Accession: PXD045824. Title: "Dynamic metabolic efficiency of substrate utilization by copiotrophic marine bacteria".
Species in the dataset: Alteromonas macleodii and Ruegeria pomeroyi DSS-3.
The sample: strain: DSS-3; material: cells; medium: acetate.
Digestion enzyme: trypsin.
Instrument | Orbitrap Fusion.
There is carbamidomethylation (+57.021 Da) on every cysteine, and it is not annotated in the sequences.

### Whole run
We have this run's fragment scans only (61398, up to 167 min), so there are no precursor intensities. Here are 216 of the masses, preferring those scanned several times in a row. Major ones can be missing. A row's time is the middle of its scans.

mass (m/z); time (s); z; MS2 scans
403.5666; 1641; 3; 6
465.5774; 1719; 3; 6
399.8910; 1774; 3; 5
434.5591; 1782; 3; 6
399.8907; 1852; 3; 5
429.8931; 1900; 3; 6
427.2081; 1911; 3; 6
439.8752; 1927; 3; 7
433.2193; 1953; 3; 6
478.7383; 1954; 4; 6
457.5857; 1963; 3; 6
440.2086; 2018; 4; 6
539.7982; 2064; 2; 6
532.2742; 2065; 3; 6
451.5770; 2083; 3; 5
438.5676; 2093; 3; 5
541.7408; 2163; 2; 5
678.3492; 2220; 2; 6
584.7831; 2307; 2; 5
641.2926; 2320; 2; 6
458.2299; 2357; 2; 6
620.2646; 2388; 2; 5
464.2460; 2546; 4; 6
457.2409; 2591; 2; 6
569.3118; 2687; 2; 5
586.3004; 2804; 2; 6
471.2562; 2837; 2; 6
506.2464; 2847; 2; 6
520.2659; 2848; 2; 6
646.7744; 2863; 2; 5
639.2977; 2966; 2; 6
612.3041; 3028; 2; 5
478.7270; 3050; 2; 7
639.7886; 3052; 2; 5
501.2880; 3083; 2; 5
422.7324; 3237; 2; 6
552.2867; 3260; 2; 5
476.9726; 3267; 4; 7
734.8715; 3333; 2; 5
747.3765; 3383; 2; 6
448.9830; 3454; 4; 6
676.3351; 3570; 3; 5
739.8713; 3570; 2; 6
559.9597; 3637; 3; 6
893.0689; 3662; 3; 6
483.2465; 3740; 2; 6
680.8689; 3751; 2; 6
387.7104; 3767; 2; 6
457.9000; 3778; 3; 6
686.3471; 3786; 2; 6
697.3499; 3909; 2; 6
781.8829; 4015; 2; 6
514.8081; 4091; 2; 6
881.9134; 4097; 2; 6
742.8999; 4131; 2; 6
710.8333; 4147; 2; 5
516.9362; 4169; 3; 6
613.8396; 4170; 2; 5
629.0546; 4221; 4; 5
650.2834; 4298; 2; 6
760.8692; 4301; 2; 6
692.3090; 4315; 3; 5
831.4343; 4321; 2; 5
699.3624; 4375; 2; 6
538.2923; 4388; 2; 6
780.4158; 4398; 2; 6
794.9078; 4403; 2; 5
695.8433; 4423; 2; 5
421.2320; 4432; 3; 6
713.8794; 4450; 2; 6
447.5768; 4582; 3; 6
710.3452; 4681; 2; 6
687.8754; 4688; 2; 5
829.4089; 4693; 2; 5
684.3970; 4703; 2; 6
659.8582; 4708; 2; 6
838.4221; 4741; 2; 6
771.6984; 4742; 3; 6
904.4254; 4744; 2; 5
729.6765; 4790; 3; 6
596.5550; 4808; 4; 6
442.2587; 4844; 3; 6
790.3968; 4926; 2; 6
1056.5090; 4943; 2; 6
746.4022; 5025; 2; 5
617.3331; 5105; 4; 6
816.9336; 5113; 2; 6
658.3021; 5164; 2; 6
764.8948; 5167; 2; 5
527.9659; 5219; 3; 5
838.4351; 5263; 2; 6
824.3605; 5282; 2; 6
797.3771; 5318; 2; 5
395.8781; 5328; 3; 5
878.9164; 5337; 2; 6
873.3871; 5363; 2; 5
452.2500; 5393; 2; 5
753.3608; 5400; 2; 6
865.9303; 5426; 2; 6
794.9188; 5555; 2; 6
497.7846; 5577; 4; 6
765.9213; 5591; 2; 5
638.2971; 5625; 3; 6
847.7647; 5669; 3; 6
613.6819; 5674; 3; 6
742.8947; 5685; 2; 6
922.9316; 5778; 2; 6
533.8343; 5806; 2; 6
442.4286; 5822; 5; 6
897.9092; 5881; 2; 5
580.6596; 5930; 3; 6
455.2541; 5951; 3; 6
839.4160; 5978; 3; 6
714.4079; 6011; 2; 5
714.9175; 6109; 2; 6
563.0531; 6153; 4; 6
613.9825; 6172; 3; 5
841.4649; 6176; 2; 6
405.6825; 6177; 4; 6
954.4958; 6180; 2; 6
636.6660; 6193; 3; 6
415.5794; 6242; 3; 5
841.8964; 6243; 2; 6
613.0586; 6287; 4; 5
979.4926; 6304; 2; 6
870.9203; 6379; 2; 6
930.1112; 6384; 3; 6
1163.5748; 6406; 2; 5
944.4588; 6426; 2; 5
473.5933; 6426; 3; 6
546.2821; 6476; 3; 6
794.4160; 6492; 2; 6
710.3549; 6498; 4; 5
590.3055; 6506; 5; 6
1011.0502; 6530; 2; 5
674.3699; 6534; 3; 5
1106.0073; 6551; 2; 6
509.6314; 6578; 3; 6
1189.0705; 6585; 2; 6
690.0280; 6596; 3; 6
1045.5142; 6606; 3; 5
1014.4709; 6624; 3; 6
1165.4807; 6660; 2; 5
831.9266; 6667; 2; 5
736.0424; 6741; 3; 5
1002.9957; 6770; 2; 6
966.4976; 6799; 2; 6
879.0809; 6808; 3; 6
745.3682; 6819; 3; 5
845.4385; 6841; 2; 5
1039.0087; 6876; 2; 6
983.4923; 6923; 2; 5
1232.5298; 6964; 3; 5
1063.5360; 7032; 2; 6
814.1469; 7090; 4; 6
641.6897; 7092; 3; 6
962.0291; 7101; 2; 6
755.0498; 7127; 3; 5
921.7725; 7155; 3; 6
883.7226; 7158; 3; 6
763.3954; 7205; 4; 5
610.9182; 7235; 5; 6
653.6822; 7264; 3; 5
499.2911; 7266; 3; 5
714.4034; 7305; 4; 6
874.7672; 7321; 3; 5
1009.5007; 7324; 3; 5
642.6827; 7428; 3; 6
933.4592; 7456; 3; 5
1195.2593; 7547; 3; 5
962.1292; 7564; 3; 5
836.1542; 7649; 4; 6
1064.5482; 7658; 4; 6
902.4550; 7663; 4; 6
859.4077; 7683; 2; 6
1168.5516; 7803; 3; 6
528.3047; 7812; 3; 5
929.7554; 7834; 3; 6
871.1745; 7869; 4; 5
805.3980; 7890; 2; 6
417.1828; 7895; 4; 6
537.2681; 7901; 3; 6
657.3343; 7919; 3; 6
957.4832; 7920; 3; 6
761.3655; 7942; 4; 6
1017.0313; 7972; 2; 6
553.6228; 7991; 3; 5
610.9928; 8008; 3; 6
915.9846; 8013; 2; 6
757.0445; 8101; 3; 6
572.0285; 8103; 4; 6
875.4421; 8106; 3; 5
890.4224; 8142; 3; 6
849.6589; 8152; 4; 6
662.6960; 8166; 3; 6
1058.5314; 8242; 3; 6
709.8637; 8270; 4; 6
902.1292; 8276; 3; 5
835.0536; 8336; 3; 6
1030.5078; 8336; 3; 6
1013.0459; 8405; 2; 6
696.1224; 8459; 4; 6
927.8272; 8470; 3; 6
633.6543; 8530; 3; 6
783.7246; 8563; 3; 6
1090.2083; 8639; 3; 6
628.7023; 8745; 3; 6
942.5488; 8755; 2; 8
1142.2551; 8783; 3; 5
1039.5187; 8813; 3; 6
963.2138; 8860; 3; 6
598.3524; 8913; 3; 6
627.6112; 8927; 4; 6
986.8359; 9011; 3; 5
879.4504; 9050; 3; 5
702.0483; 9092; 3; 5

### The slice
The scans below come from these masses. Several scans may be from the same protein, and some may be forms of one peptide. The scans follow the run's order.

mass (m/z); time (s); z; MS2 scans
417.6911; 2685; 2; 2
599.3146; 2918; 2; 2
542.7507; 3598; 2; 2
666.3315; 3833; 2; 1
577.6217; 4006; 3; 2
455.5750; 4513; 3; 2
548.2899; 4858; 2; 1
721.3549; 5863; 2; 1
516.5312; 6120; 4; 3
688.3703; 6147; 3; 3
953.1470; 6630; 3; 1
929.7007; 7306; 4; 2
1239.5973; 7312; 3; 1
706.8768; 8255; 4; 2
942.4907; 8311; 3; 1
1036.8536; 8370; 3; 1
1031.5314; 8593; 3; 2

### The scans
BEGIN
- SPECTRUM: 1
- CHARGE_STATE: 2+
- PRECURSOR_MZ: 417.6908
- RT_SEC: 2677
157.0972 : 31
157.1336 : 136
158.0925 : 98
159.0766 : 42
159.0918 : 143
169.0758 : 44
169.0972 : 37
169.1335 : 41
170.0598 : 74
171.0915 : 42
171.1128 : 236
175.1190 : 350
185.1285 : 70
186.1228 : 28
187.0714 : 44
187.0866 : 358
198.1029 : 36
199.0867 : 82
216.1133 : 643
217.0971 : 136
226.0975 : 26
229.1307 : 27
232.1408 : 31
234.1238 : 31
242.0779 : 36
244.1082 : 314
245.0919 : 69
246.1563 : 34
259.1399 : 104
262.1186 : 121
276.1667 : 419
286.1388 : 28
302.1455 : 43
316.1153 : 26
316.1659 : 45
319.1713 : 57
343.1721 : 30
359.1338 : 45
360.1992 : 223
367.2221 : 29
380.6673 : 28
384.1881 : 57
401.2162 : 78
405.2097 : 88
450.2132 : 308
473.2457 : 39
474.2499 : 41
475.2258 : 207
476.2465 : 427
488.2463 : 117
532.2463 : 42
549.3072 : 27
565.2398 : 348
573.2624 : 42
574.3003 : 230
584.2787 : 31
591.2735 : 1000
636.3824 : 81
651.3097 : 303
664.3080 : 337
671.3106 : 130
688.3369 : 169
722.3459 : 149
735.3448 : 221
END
Annotated peaks:
mz,ion
175.12,y1 +R
276.17,y2 +T
405.21,y3 +E
476.25,y4 +A
591.27,y5 +D
244.11,b2 +GW
359.13,b3 +D
158.09,y1-NH3
259.14,y2-NH3
573.26,y5-H2O
380.67,y6-NH3(2+)
226.10,b2-H2O
216.11,a2
159.08,int. DA-CO
187.07,int. DA
316.12,int. DAE
159.09,immonium W
Possible peptides:
1. GWDAETR (prob. 99%)
Protein: Glutamate--cysteine ligase (gshA, Q5LMD8)
Apparently also in the isolation window: VAVDMSGR [z=2] - b2 171.11, y2 232.14, y3 319.17, y4 450.21, y5 565.24, y6 664.31, y7 735.34

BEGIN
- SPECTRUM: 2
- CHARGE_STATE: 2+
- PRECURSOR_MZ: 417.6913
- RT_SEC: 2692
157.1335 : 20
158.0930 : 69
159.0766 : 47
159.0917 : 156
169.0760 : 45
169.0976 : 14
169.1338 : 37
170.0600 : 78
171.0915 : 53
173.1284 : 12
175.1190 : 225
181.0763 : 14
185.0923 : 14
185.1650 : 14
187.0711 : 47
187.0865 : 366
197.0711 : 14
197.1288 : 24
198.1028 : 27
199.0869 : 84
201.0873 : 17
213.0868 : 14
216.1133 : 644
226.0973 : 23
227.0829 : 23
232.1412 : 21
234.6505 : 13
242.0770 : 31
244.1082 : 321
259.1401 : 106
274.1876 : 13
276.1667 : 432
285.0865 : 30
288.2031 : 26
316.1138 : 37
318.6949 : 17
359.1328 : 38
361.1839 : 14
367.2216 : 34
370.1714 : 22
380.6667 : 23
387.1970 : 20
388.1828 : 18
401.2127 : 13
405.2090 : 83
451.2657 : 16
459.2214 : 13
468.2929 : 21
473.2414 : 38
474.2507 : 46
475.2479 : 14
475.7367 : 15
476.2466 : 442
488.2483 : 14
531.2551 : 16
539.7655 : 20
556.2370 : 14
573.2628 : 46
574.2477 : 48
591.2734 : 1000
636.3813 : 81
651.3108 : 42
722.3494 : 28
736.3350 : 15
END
Same precursor as scan 1 and at about the same time. Recurring here: that scan's b2, b3, y1, y2, y3, y4 and y5.
Annotated peaks:
mz,ion
175.12,y1 +R
276.17,y2 +T
405.21,y3 +E
476.25,y4 +A
591.27,y5 +D
244.11,b2 +GW
359.13,b3 +D
158.09,y1-NH3
259.14,y2-NH3
387.20,y3-H2O
388.18,y3-NH3
459.22,y4-NH3
573.26,y5-H2O
574.25,y5-NH3
380.67,y6-NH3(2+)
226.10,b2-H2O
216.11,a2
159.08,int. DA-CO
187.07,int. DA
201.09,int. AE
316.11,int. DAE
159.09,immonium W
Possible peptides:
1. GWDAETR (prob. 99%)
Protein: Glutamate--cysteine ligase (gshA, Q5LMD8)

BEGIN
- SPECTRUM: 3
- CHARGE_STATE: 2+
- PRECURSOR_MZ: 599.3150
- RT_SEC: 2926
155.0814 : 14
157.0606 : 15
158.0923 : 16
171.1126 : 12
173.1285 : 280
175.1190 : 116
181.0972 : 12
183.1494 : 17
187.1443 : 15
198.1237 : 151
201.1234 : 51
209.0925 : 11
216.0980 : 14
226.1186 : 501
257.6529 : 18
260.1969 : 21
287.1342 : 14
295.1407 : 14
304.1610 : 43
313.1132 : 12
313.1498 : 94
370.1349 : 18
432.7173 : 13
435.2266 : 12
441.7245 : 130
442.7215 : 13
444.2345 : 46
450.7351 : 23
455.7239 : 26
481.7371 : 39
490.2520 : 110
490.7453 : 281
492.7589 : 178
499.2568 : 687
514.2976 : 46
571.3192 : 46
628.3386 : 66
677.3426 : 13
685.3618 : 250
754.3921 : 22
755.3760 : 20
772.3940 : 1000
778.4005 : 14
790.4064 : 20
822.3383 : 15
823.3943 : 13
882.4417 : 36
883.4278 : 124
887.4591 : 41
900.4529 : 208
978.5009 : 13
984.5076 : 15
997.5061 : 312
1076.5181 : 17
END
Annotated peaks:
mz,ion
175.12,y1 +R
304.16,y2 +E
514.30,y4 +PI
571.32,y5 +G
628.34,y6 +G
685.36,y7 +G
772.39,y8 +S
900.45,y9 +Q
997.51,y10 +P
499.26,y10(2+)
201.12,b2 +SI
158.09,y1-NH3
287.13,y2-NH3
882.44,y9-H2O
883.43,y9-NH3
441.72,y9-H2O(2+)
490.25,y10-H2O(2+)
490.75,y10-NH3(2+)
173.13,a2
155.08,int. GP
198.12,int. PQ-CO
216.10,int. QS
226.12,int. PQ
295.14,int. PQS-H2O
313.15,int. PQS
Possible peptides:
1. SIPQSGGGPIER (prob. 99%)
Protein: Glutamate--cysteine ligase (gshA, Q5LMD8)

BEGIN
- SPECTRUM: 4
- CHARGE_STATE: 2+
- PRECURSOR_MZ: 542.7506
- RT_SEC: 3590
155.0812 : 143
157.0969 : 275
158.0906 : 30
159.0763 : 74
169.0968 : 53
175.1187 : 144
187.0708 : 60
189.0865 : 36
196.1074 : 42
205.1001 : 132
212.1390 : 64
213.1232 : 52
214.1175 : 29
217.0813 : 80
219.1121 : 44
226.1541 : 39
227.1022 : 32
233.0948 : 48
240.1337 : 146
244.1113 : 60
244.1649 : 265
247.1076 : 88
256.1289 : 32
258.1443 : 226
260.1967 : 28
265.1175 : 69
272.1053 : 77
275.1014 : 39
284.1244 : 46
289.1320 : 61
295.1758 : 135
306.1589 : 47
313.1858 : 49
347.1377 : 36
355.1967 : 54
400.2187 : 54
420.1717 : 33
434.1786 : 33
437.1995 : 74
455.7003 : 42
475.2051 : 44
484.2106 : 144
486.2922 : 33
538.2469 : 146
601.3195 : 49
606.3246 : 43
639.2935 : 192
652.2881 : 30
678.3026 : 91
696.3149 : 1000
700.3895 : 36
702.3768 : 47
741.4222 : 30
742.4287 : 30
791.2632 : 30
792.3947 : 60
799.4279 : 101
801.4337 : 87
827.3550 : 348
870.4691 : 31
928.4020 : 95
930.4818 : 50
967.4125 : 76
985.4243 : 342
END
Annotated peaks:
mz,ion
175.12,y1 +R
306.16,y2 +M
437.20,y3 +M
538.25,y4 +T
639.29,y5 +T
696.31,y6 +G
827.36,y7 +M
928.40,y8 +T
985.42,y9 +G
157.10,b2 +VG
258.14,b3 +T
158.09,y1-NH3
289.13,y2-NH3
420.17,y3-NH3
678.30,y6-H2O
455.70,y8-H2O(2+)
967.41,y9-H2O
484.21,y9-H2O(2+)
240.13,b3-H2O
159.08,int. GT
205.10,int. TM-CO
233.09,int. TM
347.14,int. GTMG
Possible peptides:
1. VGTMGTTMMR (prob. 99%)
Protein: Glutamate--cysteine ligase (gshA, Q5LMD8)
Apparently also in the isolation window: GPETVDLEPK [z=2] - b2 155.08, y2 244.16, b3 284.12, y4 486.29, y5 601.32, y6 700.39, y7 801.43, y8 930.48

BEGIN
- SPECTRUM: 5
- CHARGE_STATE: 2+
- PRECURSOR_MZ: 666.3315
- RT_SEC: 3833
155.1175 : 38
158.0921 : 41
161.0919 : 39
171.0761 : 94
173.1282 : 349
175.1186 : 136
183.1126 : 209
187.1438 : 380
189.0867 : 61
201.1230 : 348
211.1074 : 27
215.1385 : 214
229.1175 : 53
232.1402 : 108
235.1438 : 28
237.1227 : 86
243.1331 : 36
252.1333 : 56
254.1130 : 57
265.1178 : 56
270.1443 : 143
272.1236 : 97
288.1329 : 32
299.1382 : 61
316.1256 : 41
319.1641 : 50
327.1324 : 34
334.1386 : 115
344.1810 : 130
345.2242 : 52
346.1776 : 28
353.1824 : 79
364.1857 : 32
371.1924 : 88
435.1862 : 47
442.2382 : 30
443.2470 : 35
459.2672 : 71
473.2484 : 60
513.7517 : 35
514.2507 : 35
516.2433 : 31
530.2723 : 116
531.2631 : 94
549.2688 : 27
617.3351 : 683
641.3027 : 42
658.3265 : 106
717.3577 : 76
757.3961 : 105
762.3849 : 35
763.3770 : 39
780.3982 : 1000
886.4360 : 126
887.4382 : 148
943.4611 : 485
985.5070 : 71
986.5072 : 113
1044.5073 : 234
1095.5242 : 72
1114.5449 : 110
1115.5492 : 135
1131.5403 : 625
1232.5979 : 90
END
Annotated peaks:
mz,ion
175.12,y1 +R
232.14,y2 +G
345.22,y3 +L
459.27,y4 +N
617.34,y6 +SA
780.40,y7 +Y
943.46,y8 +Y
1044.51,y9 +T
1131.54,y10 +S
1232.60,y11 +T
201.12,b2 +VT
158.09,y1-NH3
442.24,y4-NH3
762.38,y7-H2O
763.38,y7-NH3
513.75,y9-H2O(2+)
183.11,b2-H2O
270.14,b3-H2O
371.19,b4-H2O
173.13,a2
161.09,int. TS-CO
171.08,int. TS-H2O
189.09,int. TS
237.12,int. TY-CO
265.12,int. TY
299.14,int. YY-CO
327.13,int. YY
514.25,y9-H2O(2+) isotope
Possible peptides:
1. VTSTYYSANLGR (prob. 99%)
Protein: Sarcosine oxidase, alpha subunit family (SPO2345, Q5LQY7)
Apparently also in the isolation window: TLEVEVQGPGSGR [z=2] - b2 215.14, b3 344.18, b4 443.25, y5 473.25, y7 658.33, y8 757.40, y9 886.44, y10 985.51, y11 1114.54

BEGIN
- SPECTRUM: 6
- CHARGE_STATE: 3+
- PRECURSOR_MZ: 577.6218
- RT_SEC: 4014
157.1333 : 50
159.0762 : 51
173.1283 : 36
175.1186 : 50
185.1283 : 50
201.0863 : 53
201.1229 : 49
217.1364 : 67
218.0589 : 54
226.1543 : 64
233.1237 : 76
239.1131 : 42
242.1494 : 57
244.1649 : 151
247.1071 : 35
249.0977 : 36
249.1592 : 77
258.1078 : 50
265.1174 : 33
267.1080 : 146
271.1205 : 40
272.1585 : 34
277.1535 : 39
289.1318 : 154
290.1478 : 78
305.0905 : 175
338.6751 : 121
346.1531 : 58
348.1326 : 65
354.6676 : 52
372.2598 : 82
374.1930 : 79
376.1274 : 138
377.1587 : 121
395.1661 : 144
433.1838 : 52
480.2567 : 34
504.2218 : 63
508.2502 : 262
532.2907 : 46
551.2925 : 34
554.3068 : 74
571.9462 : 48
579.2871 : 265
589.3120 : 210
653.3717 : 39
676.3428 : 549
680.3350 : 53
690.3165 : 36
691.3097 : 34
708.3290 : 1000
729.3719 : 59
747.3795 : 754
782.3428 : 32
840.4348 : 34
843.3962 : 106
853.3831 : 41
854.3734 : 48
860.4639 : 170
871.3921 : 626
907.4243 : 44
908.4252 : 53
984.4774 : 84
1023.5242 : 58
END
Annotated peaks:
mz,ion
244.16,y2 +PK
372.26,y3 +K
532.29,y4 +C
589.31,y5 +G
676.34,y6 +S
338.68,y6(2+)
747.38,y7 +A
374.19,y7(2+)
860.46,y8 +L
1023.52,y9 +Y
267.11,b2 +HE
395.17,b3 +Q
508.25,b4 +L
579.29,b5 +A
290.15,b5(2+)
708.33,b6 +E
354.67,b6(2+)
871.39,b7 +Y
984.48,b8 +L
226.15,y2-H2O
729.37,y7-H2O
249.10,b2-H2O
377.16,b3-H2O
690.32,b6-H2O
691.31,b6-NH3
346.15,b6-NH3(2+)
853.38,b7-H2O
854.37,b7-NH3
239.11,a2
480.26,a4
551.29,a5
680.34,a6
843.40,a7
571.95,precursor-NH3(3+)
157.13,int. LA-CO
159.08,int. AS
185.13,int. LA
201.09,int. AE
218.06,int. GC
242.15,int. QL
249.16,int. YL-CO
258.11,int. EQ
272.16,int. LAS
277.15,int. YL
289.13,int. CK
305.09,int. SGC
376.13,int. ASGC
433.18,int. SGCK
Possible peptides:
1. HEQLAEYLASGCKPK (prob. 99%)
Protein: Glutamate--cysteine ligase (gshA, Q5LMD8)

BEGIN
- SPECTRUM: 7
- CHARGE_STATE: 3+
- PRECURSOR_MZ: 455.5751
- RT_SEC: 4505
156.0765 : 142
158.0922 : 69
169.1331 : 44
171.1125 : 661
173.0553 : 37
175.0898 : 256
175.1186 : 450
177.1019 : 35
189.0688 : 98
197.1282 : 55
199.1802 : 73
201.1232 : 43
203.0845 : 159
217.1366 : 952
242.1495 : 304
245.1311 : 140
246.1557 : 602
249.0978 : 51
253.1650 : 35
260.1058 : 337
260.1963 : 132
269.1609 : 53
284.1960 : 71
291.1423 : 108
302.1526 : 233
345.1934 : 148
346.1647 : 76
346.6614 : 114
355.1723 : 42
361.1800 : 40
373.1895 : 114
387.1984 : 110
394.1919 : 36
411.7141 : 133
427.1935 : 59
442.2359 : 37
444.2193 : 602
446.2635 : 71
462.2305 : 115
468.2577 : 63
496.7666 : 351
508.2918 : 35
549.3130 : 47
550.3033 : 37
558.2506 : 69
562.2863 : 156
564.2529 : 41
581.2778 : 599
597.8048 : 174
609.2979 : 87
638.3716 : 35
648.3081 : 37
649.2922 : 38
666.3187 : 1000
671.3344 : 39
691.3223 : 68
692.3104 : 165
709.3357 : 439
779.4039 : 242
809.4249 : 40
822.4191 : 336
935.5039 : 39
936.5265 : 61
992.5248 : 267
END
Annotated peaks:
mz,ion
175.12,y1 +R
387.20,y3 +PD
444.22,y4 +G
581.28,y5 +H
291.14,y5(2+)
709.34,y6 +Q
355.17,y6(2+)
822.42,y7 +I
411.71,y7(2+)
935.50,y8 +L
468.26,y8(2+)
992.52,y9 +G
496.77,y9(2+)
562.29,y10(2+) +M
597.80,y11(2+) +A
171.11,b2 +GI
242.15,b3 +A
373.19,b4 +M
158.09,y1-NH3
427.19,y4-NH3
564.25,y5-NH3
691.32,y6-H2O
692.31,y6-NH3
346.16,y6-H2O(2+)
346.66,y6-NH3(2+)
638.37,b7-H2O
345.19,a4
175.09,int. AM-CO
189.07,int. MG
203.08,int. AM
260.11,int. AMG
284.20,int. GLI
302.15,int. MGL
Possible peptides:
1. GIAMGLIQHGPDR (prob. 99%)
Protein: Sarcosine oxidase, alpha subunit family (SPO2345, Q5LQY7)

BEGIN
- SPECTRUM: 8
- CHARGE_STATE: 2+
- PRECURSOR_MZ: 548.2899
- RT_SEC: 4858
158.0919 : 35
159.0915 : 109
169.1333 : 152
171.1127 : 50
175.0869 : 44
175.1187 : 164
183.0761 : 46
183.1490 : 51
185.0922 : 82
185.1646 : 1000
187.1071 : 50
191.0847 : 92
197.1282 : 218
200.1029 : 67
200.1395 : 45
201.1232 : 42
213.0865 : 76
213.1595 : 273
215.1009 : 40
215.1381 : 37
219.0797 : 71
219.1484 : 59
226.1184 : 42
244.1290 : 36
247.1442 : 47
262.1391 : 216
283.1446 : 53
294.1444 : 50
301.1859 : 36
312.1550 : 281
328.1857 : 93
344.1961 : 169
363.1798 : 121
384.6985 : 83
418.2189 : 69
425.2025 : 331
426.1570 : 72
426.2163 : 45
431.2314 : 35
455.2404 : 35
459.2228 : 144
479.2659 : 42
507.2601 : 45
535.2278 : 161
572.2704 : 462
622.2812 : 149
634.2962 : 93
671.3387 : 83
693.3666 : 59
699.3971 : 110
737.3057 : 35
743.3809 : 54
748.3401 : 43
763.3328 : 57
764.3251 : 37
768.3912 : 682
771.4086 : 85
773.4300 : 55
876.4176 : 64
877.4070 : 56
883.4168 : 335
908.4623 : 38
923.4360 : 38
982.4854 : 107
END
Annotated peaks:
mz,ion
262.14,y2 +DK
425.20,y3 +Y
572.27,y4 +F
671.34,y5 +V
768.39,y6 +P
384.70,y6(2+)
883.42,y7 +D
982.49,y8 +V
213.16,b2 +IV
328.19,b3 +D
244.13,y2-H2O
185.16,a2
169.13,int. PV-CO
185.09,int. DP-CO
187.11,int. VD-CO
197.13,int. PV
213.09,int. DP
215.10,int. VD
219.15,int. VF-CO
247.14,int. VF
312.16,int. VDP
344.20,int. PVF
459.22,int. DPVF
507.26,int. PVFY
622.28,int. PVFYD
Possible peptides:
1. IVDPVFYDK (prob. 99%)
Protein: Sarcosine oxidase, alpha subunit family (SPO2345, Q5LQY7)

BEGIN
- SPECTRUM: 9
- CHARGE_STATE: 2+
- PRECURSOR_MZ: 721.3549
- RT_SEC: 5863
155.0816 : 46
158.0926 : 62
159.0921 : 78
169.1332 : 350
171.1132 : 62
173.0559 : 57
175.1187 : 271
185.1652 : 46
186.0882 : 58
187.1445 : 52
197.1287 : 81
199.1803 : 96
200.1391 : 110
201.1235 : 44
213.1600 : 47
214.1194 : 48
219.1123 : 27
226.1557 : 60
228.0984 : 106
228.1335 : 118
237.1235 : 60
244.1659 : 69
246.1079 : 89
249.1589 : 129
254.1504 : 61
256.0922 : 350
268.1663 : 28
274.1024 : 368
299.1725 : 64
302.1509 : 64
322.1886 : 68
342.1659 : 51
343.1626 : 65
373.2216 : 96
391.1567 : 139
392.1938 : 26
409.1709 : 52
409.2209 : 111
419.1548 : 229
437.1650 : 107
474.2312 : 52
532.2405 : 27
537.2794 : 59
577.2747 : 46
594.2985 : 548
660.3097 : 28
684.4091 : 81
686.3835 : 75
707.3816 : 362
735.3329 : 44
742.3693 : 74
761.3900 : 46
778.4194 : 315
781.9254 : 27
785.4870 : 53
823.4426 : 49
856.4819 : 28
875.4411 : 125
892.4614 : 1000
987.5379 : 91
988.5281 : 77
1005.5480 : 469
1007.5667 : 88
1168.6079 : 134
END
Annotated peaks:
mz,ion
175.12,y1 +R
322.19,y2 +F
409.22,y3 +S
537.28,y4 +Q
594.30,y5 +G
707.38,y6 +L
778.42,y7 +A
892.46,y8 +N
1005.55,y9 +I
1168.61,y10 +Y
173.06,b2 +DG
274.10,b3 +T
437.17,b4 +Y
735.33,b7 +INA
158.09,y1-NH3
392.19,y3-NH3
577.27,y5-NH3
761.39,y7-NH3
875.44,y8-NH3
987.54,y9-H2O
988.53,y9-NH3
256.09,b3-H2O
419.15,b4-H2O
532.24,b5-H2O
246.11,a3
409.17,a4
171.11,int. LG
186.09,int. NA
200.14,int. IN-CO
228.13,int. IN
299.17,int. INA
Possible peptides:
1. DGTYINALGQSFR (prob. 99%)
Protein: Glutamate--cysteine ligase (gshA, Q5LMD8)

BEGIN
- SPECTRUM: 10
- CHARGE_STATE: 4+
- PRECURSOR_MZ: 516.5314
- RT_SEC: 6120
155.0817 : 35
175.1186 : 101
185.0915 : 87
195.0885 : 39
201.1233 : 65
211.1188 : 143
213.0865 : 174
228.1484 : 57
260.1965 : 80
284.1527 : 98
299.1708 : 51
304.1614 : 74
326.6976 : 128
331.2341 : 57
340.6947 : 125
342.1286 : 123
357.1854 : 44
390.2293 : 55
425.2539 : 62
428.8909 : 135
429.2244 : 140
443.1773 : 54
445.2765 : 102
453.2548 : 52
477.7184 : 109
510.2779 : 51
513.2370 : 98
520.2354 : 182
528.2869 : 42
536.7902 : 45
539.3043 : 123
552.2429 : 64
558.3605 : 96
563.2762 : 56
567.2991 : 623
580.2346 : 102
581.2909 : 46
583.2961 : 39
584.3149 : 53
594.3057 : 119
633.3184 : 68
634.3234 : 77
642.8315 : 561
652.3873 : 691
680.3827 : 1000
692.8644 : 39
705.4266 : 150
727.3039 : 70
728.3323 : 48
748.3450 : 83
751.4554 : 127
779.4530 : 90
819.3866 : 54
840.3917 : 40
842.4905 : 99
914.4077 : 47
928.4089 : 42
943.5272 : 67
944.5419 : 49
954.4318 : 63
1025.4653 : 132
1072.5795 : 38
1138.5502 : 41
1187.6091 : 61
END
Annotated peaks:
mz,ion
260.20,y2 +LK
331.23,y3 +A
445.28,y4 +N
558.36,y5 +L
705.43,y6 +F
842.49,y7 +H
943.53,y8 +T
1072.58,y9 +E
536.79,y9(2+)
1187.61,y10 +D
594.31,y10(2+)
642.83,y11(2+) +P
428.89,y11(3+)
228.15,b2 +AR
453.25,b5 +PGA
510.28,b6 +G
567.30,b7 +G
284.15,b7(2+)
680.38,b8 +L
340.69,b8(2+)
779.45,b9 +V
390.23,b9(2+)
634.32,y11-NH3(2+)
211.12,b2-NH3
539.30,a7
652.39,a8
751.46,a9
155.08,int. PG
185.09,int. PD-CO
213.09,int. PD
299.17,int. LNA
342.13,int. PDE
443.18,int. PDET
580.23,int. PDETH
727.30,int. PDETHF
429.22,y11(3+) isotope
Possible peptides:
1. ARPGAGGLVPDETHFLNALK (prob. 99%)
Protein: Glutamate--cysteine ligase (gshA, Q5LMD8)

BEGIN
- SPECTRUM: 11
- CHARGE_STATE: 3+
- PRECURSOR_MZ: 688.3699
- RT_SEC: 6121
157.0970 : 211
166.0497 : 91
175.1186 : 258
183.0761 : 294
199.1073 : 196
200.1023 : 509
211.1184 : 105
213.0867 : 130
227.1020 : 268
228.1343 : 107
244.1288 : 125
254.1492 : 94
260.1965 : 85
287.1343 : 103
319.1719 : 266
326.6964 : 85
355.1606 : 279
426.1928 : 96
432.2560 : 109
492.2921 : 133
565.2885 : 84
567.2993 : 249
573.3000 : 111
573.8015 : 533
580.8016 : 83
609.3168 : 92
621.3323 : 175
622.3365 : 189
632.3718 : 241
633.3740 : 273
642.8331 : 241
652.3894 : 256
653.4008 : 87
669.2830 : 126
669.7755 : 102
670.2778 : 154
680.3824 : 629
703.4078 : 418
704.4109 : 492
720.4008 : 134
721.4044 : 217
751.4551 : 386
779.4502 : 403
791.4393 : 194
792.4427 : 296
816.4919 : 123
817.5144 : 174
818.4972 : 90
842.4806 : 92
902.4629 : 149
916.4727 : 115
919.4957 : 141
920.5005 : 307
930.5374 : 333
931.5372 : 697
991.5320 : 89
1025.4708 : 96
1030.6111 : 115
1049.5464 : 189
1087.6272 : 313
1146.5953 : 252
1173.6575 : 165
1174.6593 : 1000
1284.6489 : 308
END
Same neutral mass as scan 10, at another charge and at about the same time. Shared peaks include scan 10's b7, b8, b9, y2, y7 and y11(2+).
Annotated peaks:
mz,ion
260.20,y2 +LK
842.48,y7
1284.65,y11
642.83,y11(2+)
567.30,b7
680.38,b8 +L
779.45,b9 +V
991.53,b11 +PD
902.46,b18(2+)
211.12,b2-NH3
652.39,a8
751.46,a9
Possible peptides:
1. ARPGAGGLVPDETHFLNALK (prob. 90%)
Protein: Glutamate--cysteine ligase (gshA, Q5LMD8)
Apparently also in the isolation window: AQSGVNLASLIGSR [z=2] - y1 175.12, b2 200.10, b3 287.13, y3 319.17, y4 432.26, y6 632.37, y7 703.41, y8 816.49, y9 930.54, y12 1173.66

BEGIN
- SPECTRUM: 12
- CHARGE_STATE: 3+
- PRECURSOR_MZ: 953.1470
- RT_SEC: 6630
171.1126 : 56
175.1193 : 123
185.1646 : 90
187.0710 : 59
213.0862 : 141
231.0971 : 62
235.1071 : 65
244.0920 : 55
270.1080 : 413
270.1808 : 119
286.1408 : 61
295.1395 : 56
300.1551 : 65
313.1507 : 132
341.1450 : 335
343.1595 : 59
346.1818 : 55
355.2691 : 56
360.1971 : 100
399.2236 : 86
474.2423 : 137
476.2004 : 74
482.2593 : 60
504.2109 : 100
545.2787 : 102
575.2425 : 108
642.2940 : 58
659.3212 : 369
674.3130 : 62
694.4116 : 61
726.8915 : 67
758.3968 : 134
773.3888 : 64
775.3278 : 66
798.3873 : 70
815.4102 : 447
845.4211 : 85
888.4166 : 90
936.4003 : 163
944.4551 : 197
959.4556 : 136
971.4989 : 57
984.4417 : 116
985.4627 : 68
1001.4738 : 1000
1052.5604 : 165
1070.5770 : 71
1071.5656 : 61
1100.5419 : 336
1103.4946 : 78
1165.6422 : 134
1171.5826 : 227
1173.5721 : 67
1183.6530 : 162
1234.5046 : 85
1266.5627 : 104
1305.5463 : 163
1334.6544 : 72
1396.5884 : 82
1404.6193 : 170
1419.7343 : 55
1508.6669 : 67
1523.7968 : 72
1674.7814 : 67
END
Annotated peaks:
mz,ion
175.12,y1 +R
360.20,y3 +GQ
474.24,y4 +N
545.28,y5 +A
659.32,y6 +N
758.40,y7 +V
815.41,y8 +G
944.46,y9 +E
1001.47,y10 +G
1100.54,y11 +V
1171.58,y12 +A
1334.65,y13 +Y
1674.78,y17
1173.57,y24(2+)
270.18,b3 +LVG
971.50,b10
1070.58,b11 +V
1183.65,b12 +L
1523.80,b16
642.29,y6-NH3
798.39,y8-NH3
984.44,y10-NH3
694.41,b7-H2O
1052.56,b11-H2O
1165.64,b12-H2O
185.16,a2
171.11,int. GL
187.07,int. GE
213.09,int. PD
231.10,int. ET
235.11,int. AY
244.09,int. DGA
270.11,int. PDG
286.14,int. VGE
300.16,int. GLE
341.15,int. PDGA
343.16,int. VGEG
399.22,int. VGLE
504.21,int. PDGAY
575.24,int. PDGAYA
Possible peptides:
1. LVGLETVDGSVLPDGAYAVGEGVNANGQR (prob. 99%)
Protein: Sarcosine oxidase, alpha subunit family (SPO2345, Q5LQY7)

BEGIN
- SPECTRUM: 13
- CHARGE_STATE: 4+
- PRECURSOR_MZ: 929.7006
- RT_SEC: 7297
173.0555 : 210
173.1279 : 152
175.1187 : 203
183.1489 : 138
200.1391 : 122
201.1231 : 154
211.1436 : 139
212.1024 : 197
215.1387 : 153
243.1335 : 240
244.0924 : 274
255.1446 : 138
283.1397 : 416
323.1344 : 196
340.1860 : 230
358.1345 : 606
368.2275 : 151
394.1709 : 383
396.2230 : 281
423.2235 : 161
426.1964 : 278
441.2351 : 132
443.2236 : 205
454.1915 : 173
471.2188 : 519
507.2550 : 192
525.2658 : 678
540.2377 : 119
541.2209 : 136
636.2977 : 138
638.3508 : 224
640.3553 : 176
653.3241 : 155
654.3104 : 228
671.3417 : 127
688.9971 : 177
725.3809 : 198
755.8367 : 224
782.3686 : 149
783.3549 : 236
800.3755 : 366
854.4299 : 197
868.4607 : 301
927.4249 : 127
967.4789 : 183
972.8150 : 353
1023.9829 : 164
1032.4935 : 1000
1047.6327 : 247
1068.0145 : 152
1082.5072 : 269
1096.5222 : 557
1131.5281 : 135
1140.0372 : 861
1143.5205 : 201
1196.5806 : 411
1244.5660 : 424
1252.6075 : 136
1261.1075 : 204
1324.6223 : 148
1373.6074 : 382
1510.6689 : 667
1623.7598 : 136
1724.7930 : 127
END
Annotated peaks:
mz,ion
175.12,y1 +R
640.36,y5
868.46,y7 +EV
1143.52,y9 +CD
1244.57,y10 +T
1373.61,y11 +E
1510.67,y12 +H
755.84,y12(2+)
1623.76,y13 +I
1724.79,y14 +T
927.42,y15(2+) +E
1032.49,y17(2+) +PL
1068.01,y18(2+) +A
1096.52,y19(2+) +G
1140.04,y20(2+) +S
1196.58,y21(2+) +L
1261.11,y22(2+) +E
972.82,y27(3+)
173.06,b2 +DG
244.09,b3 +A
358.13,b4 +N
471.22,b5 +I
671.34,b7 +SL
800.38,b8 +E
1082.51,b12
255.14,y4-NH3(2+)
1023.98,y17-NH3(2+)
1131.53,y20-NH3(2+)
454.19,b5-NH3
540.24,b6-H2O
541.22,b6-NH3
653.32,b7-H2O
654.31,b7-NH3
782.37,b8-H2O
783.35,b8-NH3
443.22,a5
173.13,int. IS-CO
183.15,int. PL-CO
201.12,int. IS
211.14,int. PL
212.10,int. PGG
215.14,int. TI
243.13,int. LE
283.14,int. PGGA
340.19,int. LEP
396.22,int. PGGAL
441.24,int. PLET
525.27,int. PGGALE
Possible peptides:
1. DGANISLEPGGALELSGAPLETIHETCDEVNTHLR (prob. 99%)
Protein: Glutamate--cysteine ligase (gshA, Q5LMD8)

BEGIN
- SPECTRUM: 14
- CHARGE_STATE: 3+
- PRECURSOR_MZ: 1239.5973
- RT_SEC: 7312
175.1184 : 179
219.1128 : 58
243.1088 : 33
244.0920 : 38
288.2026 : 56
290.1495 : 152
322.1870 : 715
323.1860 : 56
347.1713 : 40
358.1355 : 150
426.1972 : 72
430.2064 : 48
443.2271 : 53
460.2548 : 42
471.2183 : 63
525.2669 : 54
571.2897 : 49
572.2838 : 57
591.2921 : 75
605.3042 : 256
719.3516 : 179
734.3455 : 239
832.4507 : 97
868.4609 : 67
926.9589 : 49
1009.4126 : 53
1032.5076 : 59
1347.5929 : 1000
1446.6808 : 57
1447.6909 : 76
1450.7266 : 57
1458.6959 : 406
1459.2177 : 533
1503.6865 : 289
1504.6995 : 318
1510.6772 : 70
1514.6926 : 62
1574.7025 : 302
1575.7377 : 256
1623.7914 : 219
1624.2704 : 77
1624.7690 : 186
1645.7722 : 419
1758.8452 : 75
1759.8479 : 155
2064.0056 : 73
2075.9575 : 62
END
Annotated peaks:
mz,ion
175.12,y1 +R
288.20,y2 +L
868.46,y7
1510.68,y12
1458.70,y27(2+)
244.09,b3 +DGA
358.14,b4 +N
471.22,b5 +I
443.23,a5
Possible peptides:
1. DGANISLEPGGALELSGAPLETIHETCDEVNTHLR at M+1 (prob. 90%)
Protein: Glutamate--cysteine ligase (gshA, Q5LMD8)

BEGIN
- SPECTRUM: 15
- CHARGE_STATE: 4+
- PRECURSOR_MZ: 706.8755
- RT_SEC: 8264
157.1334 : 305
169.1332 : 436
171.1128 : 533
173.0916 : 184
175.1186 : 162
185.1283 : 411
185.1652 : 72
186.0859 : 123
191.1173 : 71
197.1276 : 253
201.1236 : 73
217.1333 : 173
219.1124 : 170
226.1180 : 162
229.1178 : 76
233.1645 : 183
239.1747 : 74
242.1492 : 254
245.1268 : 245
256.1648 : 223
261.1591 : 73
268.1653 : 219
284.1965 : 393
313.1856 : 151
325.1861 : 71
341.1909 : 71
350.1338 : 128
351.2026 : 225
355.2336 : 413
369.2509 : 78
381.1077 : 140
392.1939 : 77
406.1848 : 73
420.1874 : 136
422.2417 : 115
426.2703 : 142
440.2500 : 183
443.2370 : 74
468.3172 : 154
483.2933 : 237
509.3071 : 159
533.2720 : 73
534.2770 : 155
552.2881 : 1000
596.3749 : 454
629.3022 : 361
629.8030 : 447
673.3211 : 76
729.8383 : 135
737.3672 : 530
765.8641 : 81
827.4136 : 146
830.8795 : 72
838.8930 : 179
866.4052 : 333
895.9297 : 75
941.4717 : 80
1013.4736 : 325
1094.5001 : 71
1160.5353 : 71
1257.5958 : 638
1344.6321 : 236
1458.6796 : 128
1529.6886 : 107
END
Annotated peaks:
mz,ion
341.19,y3 +GHK
552.29,y5 +PN
737.37,y7 +GQ
866.41,y8 +E
1013.47,y9 +F
1160.54,y10 +F
1257.60,y11 +P
629.30,y11(2+)
1344.63,y12 +S
1458.68,y13 +N
729.84,y13(2+)
838.89,y15(2+) +FA
171.11,b2 +VA
284.20,b3 +I
355.23,b4 +A
468.32,b5 +L
596.37,b6 +Q
157.13,int. AI-CO
169.13,int. PV-CO
173.09,int. AT
185.13,int. AI
186.09,int. AN
191.12,int. FA-CO
197.13,int. PV
217.13,int. PF-CO
219.11,int. FA
226.12,int. QP
233.16,int. LF-CO
242.15,int. LQ
245.13,int. PF
256.16,int. AIA
261.16,int. LF
268.17,int. PVA
313.19,int. ALQ
325.19,int. QPV
369.25,int. AIAL
392.19,int. PFF
406.18,int. PNGH
420.19,int. FANS
426.27,int. IALQ
440.25,int. PVATA
629.80,y11(2+) isotope
Possible peptides:
1. VAIALQPVATALFANSPFFEGQPNGHK (prob. 99%)
Protein: Glutamate--cysteine ligase (gshA, Q5LMD8)

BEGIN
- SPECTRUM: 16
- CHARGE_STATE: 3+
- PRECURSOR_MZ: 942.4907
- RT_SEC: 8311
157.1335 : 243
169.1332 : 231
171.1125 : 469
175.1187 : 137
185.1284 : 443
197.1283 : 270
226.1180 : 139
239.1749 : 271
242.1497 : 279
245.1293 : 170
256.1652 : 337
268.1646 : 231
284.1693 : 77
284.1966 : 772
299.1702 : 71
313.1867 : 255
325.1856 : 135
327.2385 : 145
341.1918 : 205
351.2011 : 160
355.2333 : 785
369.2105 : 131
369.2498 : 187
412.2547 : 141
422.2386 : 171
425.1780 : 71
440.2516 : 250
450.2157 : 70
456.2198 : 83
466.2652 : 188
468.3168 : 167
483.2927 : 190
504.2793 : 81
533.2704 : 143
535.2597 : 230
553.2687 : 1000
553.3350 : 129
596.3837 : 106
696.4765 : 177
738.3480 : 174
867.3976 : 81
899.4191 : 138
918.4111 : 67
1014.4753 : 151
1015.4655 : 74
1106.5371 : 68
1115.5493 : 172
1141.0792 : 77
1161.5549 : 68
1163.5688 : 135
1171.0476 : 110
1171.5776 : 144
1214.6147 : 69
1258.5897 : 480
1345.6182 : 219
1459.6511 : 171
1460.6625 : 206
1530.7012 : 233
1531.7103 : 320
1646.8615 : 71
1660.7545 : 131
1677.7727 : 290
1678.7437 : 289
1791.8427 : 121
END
Against scan 15, this peptide measures about 0.98 Da heavier. The peaks in common include that scan's b2, b3, b4, b5, b6 and y3. Moved by the same mass: scan 15's y5 to 553.27, y7 to 738.35, y8 to 867.40, y11 to 1258.59, y12 to 1345.62.
Annotated peaks:
mz,ion
284.17,y2 +HK
341.19,y3 +G
456.22,y4 +N(deam)
553.27,y5 +P
738.35,y7 +GQ
867.40,y8 +E
1014.48,y9 +F
1161.55,y10 +F
1258.59,y11 +P
1345.62,y12 +S
1459.65,y13 +N
1530.70,y14 +A
1677.77,y15 +F
1115.55,y21(2+)
171.11,b2 +VA
284.20,b3 +I
355.23,b4 +A
468.32,b5 +L
596.38,b6 +Q
1660.75,y15-NH3
1106.54,y21-H2O(2+)
1171.05,y22-NH3(2+)
327.24,a4
157.13,int. AI-CO
169.13,int. PV-CO
185.13,int. AI
197.13,int. PV
226.12,int. QP
242.15,int. LQ
245.13,int. PF
256.17,int. AIA
268.16,int. PVA
313.19,int. ALQ
325.19,int. QPV
369.21,int. PVAT
369.25,int. AIAL
440.25,int. PVATA
553.34,int. PVATAL
1460.66,y13 isotope
1531.71,y14 isotope
Possible peptides:
1. VAIALQPVATALFANSPFFEGQPN(deam)GHK (prob. 99%)
Protein: Glutamate--cysteine ligase (gshA, Q5LMD8)

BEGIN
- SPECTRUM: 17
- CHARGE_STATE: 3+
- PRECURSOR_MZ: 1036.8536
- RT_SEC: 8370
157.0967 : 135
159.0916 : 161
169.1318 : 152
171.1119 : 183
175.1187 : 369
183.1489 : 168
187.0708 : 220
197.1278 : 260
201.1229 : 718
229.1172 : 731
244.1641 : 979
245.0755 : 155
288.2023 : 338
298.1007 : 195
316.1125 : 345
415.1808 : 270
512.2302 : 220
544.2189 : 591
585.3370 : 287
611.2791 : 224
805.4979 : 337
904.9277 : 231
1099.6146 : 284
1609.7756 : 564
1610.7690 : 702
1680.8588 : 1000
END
Annotated peaks:
mz,ion
244.16,y2 +PK
585.34,y5 +PLM
1609.78,y13
904.93,y16(2+) +GAA
229.12,b2 +DI
415.18,b4 +AD
544.22,b5 +E
201.12,a2
157.10,int. GV
171.11,int. IG
187.07,int. AD
245.08,int. DE
298.10,int. ADE-H2O
316.11,int. ADE
159.09,immonium W
1610.77,y13 isotope
Possible peptides:
1. DIADEIGVGFIGLGAAPIWTHDQM(ox)PLMPK (prob. 90%)
Protein: Glutamate--cysteine ligase (gshA, Q5LMD8)

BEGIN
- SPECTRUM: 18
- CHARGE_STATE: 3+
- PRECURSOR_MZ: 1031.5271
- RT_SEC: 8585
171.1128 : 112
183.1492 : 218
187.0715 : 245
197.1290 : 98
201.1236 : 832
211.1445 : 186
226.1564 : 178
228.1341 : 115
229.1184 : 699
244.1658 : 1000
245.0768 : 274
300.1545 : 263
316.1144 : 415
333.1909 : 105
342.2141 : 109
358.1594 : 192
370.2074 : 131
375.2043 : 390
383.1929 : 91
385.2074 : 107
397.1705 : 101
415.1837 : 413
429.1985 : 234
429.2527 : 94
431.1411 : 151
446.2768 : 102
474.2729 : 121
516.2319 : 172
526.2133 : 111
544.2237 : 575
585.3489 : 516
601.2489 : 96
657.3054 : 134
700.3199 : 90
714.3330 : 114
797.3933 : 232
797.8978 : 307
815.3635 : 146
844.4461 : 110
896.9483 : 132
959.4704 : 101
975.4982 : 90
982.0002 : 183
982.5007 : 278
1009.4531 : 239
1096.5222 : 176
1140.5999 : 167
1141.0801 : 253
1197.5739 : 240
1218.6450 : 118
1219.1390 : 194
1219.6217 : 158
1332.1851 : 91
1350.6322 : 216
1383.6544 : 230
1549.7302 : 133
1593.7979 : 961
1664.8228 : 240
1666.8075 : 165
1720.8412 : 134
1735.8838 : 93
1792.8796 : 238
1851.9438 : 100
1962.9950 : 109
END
Relative to scan 17, this peptide measures about 15.98 Da lighter. Shared peaks include scan 17's b2, b4, b5, y2 and y5. Shifted by that mass, divided by the ion's charge: scan 17's y13 to 1593.80, y16(2+) to 896.95.
Annotated peaks:
mz,ion
244.17,y2 +PK
375.20,y3 +M
585.35,y5 +PL
844.45,y7 +QM
959.47,y8 +D
1096.52,y9 +H
1197.57,y10 +T
1383.65,y11 +W
1593.80,y13 +PI
797.39,y13(2+)
1664.82,y14 +A
1735.88,y15 +A
1792.88,y16 +G
896.95,y16(2+)
1963.00,y18 +GL
982.00,y18(2+)
1140.60,y21(2+) +GFI
1218.65,y23(2+) +GV
229.12,b2 +DI
300.15,b3 +A
415.18,b4 +D
544.22,b5 +E
657.31,b6 +I
714.33,b7 +G
226.16,y2-H2O
397.17,b4-H2O
526.21,b5-H2O
201.12,a2
516.23,a5
171.11,int. IG
183.15,int. PI-CO
187.07,int. AD
211.14,int. PI
228.13,int. GLG
245.08,int. DE
316.11,int. ADE
358.16,int. DEI
429.20,int. IADE
797.90,y13(2+) isotope
982.50,y18(2+) isotope
1219.14,y23(2+) isotope
Possible peptides:
1. DIADEIGVGFIGLGAAPIWTHDQMPLMPK (prob. 99%)
Protein: Glutamate--cysteine ligase (gshA, Q5LMD8)

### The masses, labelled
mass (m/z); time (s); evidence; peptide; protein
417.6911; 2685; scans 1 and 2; GWDAETR; gshA
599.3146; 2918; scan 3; SIPQSGGGPIER; gshA
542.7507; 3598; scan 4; VGTMGTTMMR; gshA
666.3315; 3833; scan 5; VTSTYYSANLGR; Sarcosine oxidase, alpha subunit family (Q5LQY7)
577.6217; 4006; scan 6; HEQLAEYLASGCKPK; gshA
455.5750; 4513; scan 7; GIAMGLIQHGPDR; Sarcosine oxidase, alpha subunit family (Q5LQY7)
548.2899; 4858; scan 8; IVDPVFYDK; Sarcosine oxidase, alpha subunit family (Q5LQY7)
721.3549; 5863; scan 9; DGTYINALGQSFR; gshA
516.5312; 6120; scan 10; ARPGAGGLVPDETHFLNALK; gshA
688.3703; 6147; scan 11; ARPGAGGLVPDETHFLNALK; gshA
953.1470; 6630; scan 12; LVGLETVDGSVLPDGAYAVGEGVNANGQR; Sarcosine oxidase, alpha subunit family (Q5LQY7)
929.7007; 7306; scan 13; DGANISLEPGGALELSGAPLETIHETCDEVNTHLR; gshA
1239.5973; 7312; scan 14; DGANISLEPGGALELSGAPLETIHETCDEVNTHLR at M+1; gshA
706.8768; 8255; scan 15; VAIALQPVATALFANSPFFEGQPNGHK; gshA
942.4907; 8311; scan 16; VAIALQPVATALFANSPFFEGQPN(deam)GHK; gshA
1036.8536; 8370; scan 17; DIADEIGVGFIGLGAAPIWTHDQM(ox)PLMPK; gshA
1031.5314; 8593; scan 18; DIADEIGVGFIGLGAAPIWTHDQMPLMPK; gshA

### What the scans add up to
- Scans 1, 2, 3, 4, 6, 9, 10, 11, 13, 14, 15, 16, 17 and 18: 9 peptides of Glutamate--cysteine ligase (gshA, Q5LMD8). These scans cover residues 2-28, 86-120, 124-152, 165-174, 197-223, 269-281, 357-363 and 403-422 of its 456 residues.
- Scans 5, 7, 8 and 12: 4 peptides of Sarcosine oxidase, alpha subunit family (SPO2345, Q5LQY7). These scans cover residues 918-946, 952-976 and 995-1003 of its 1010 residues.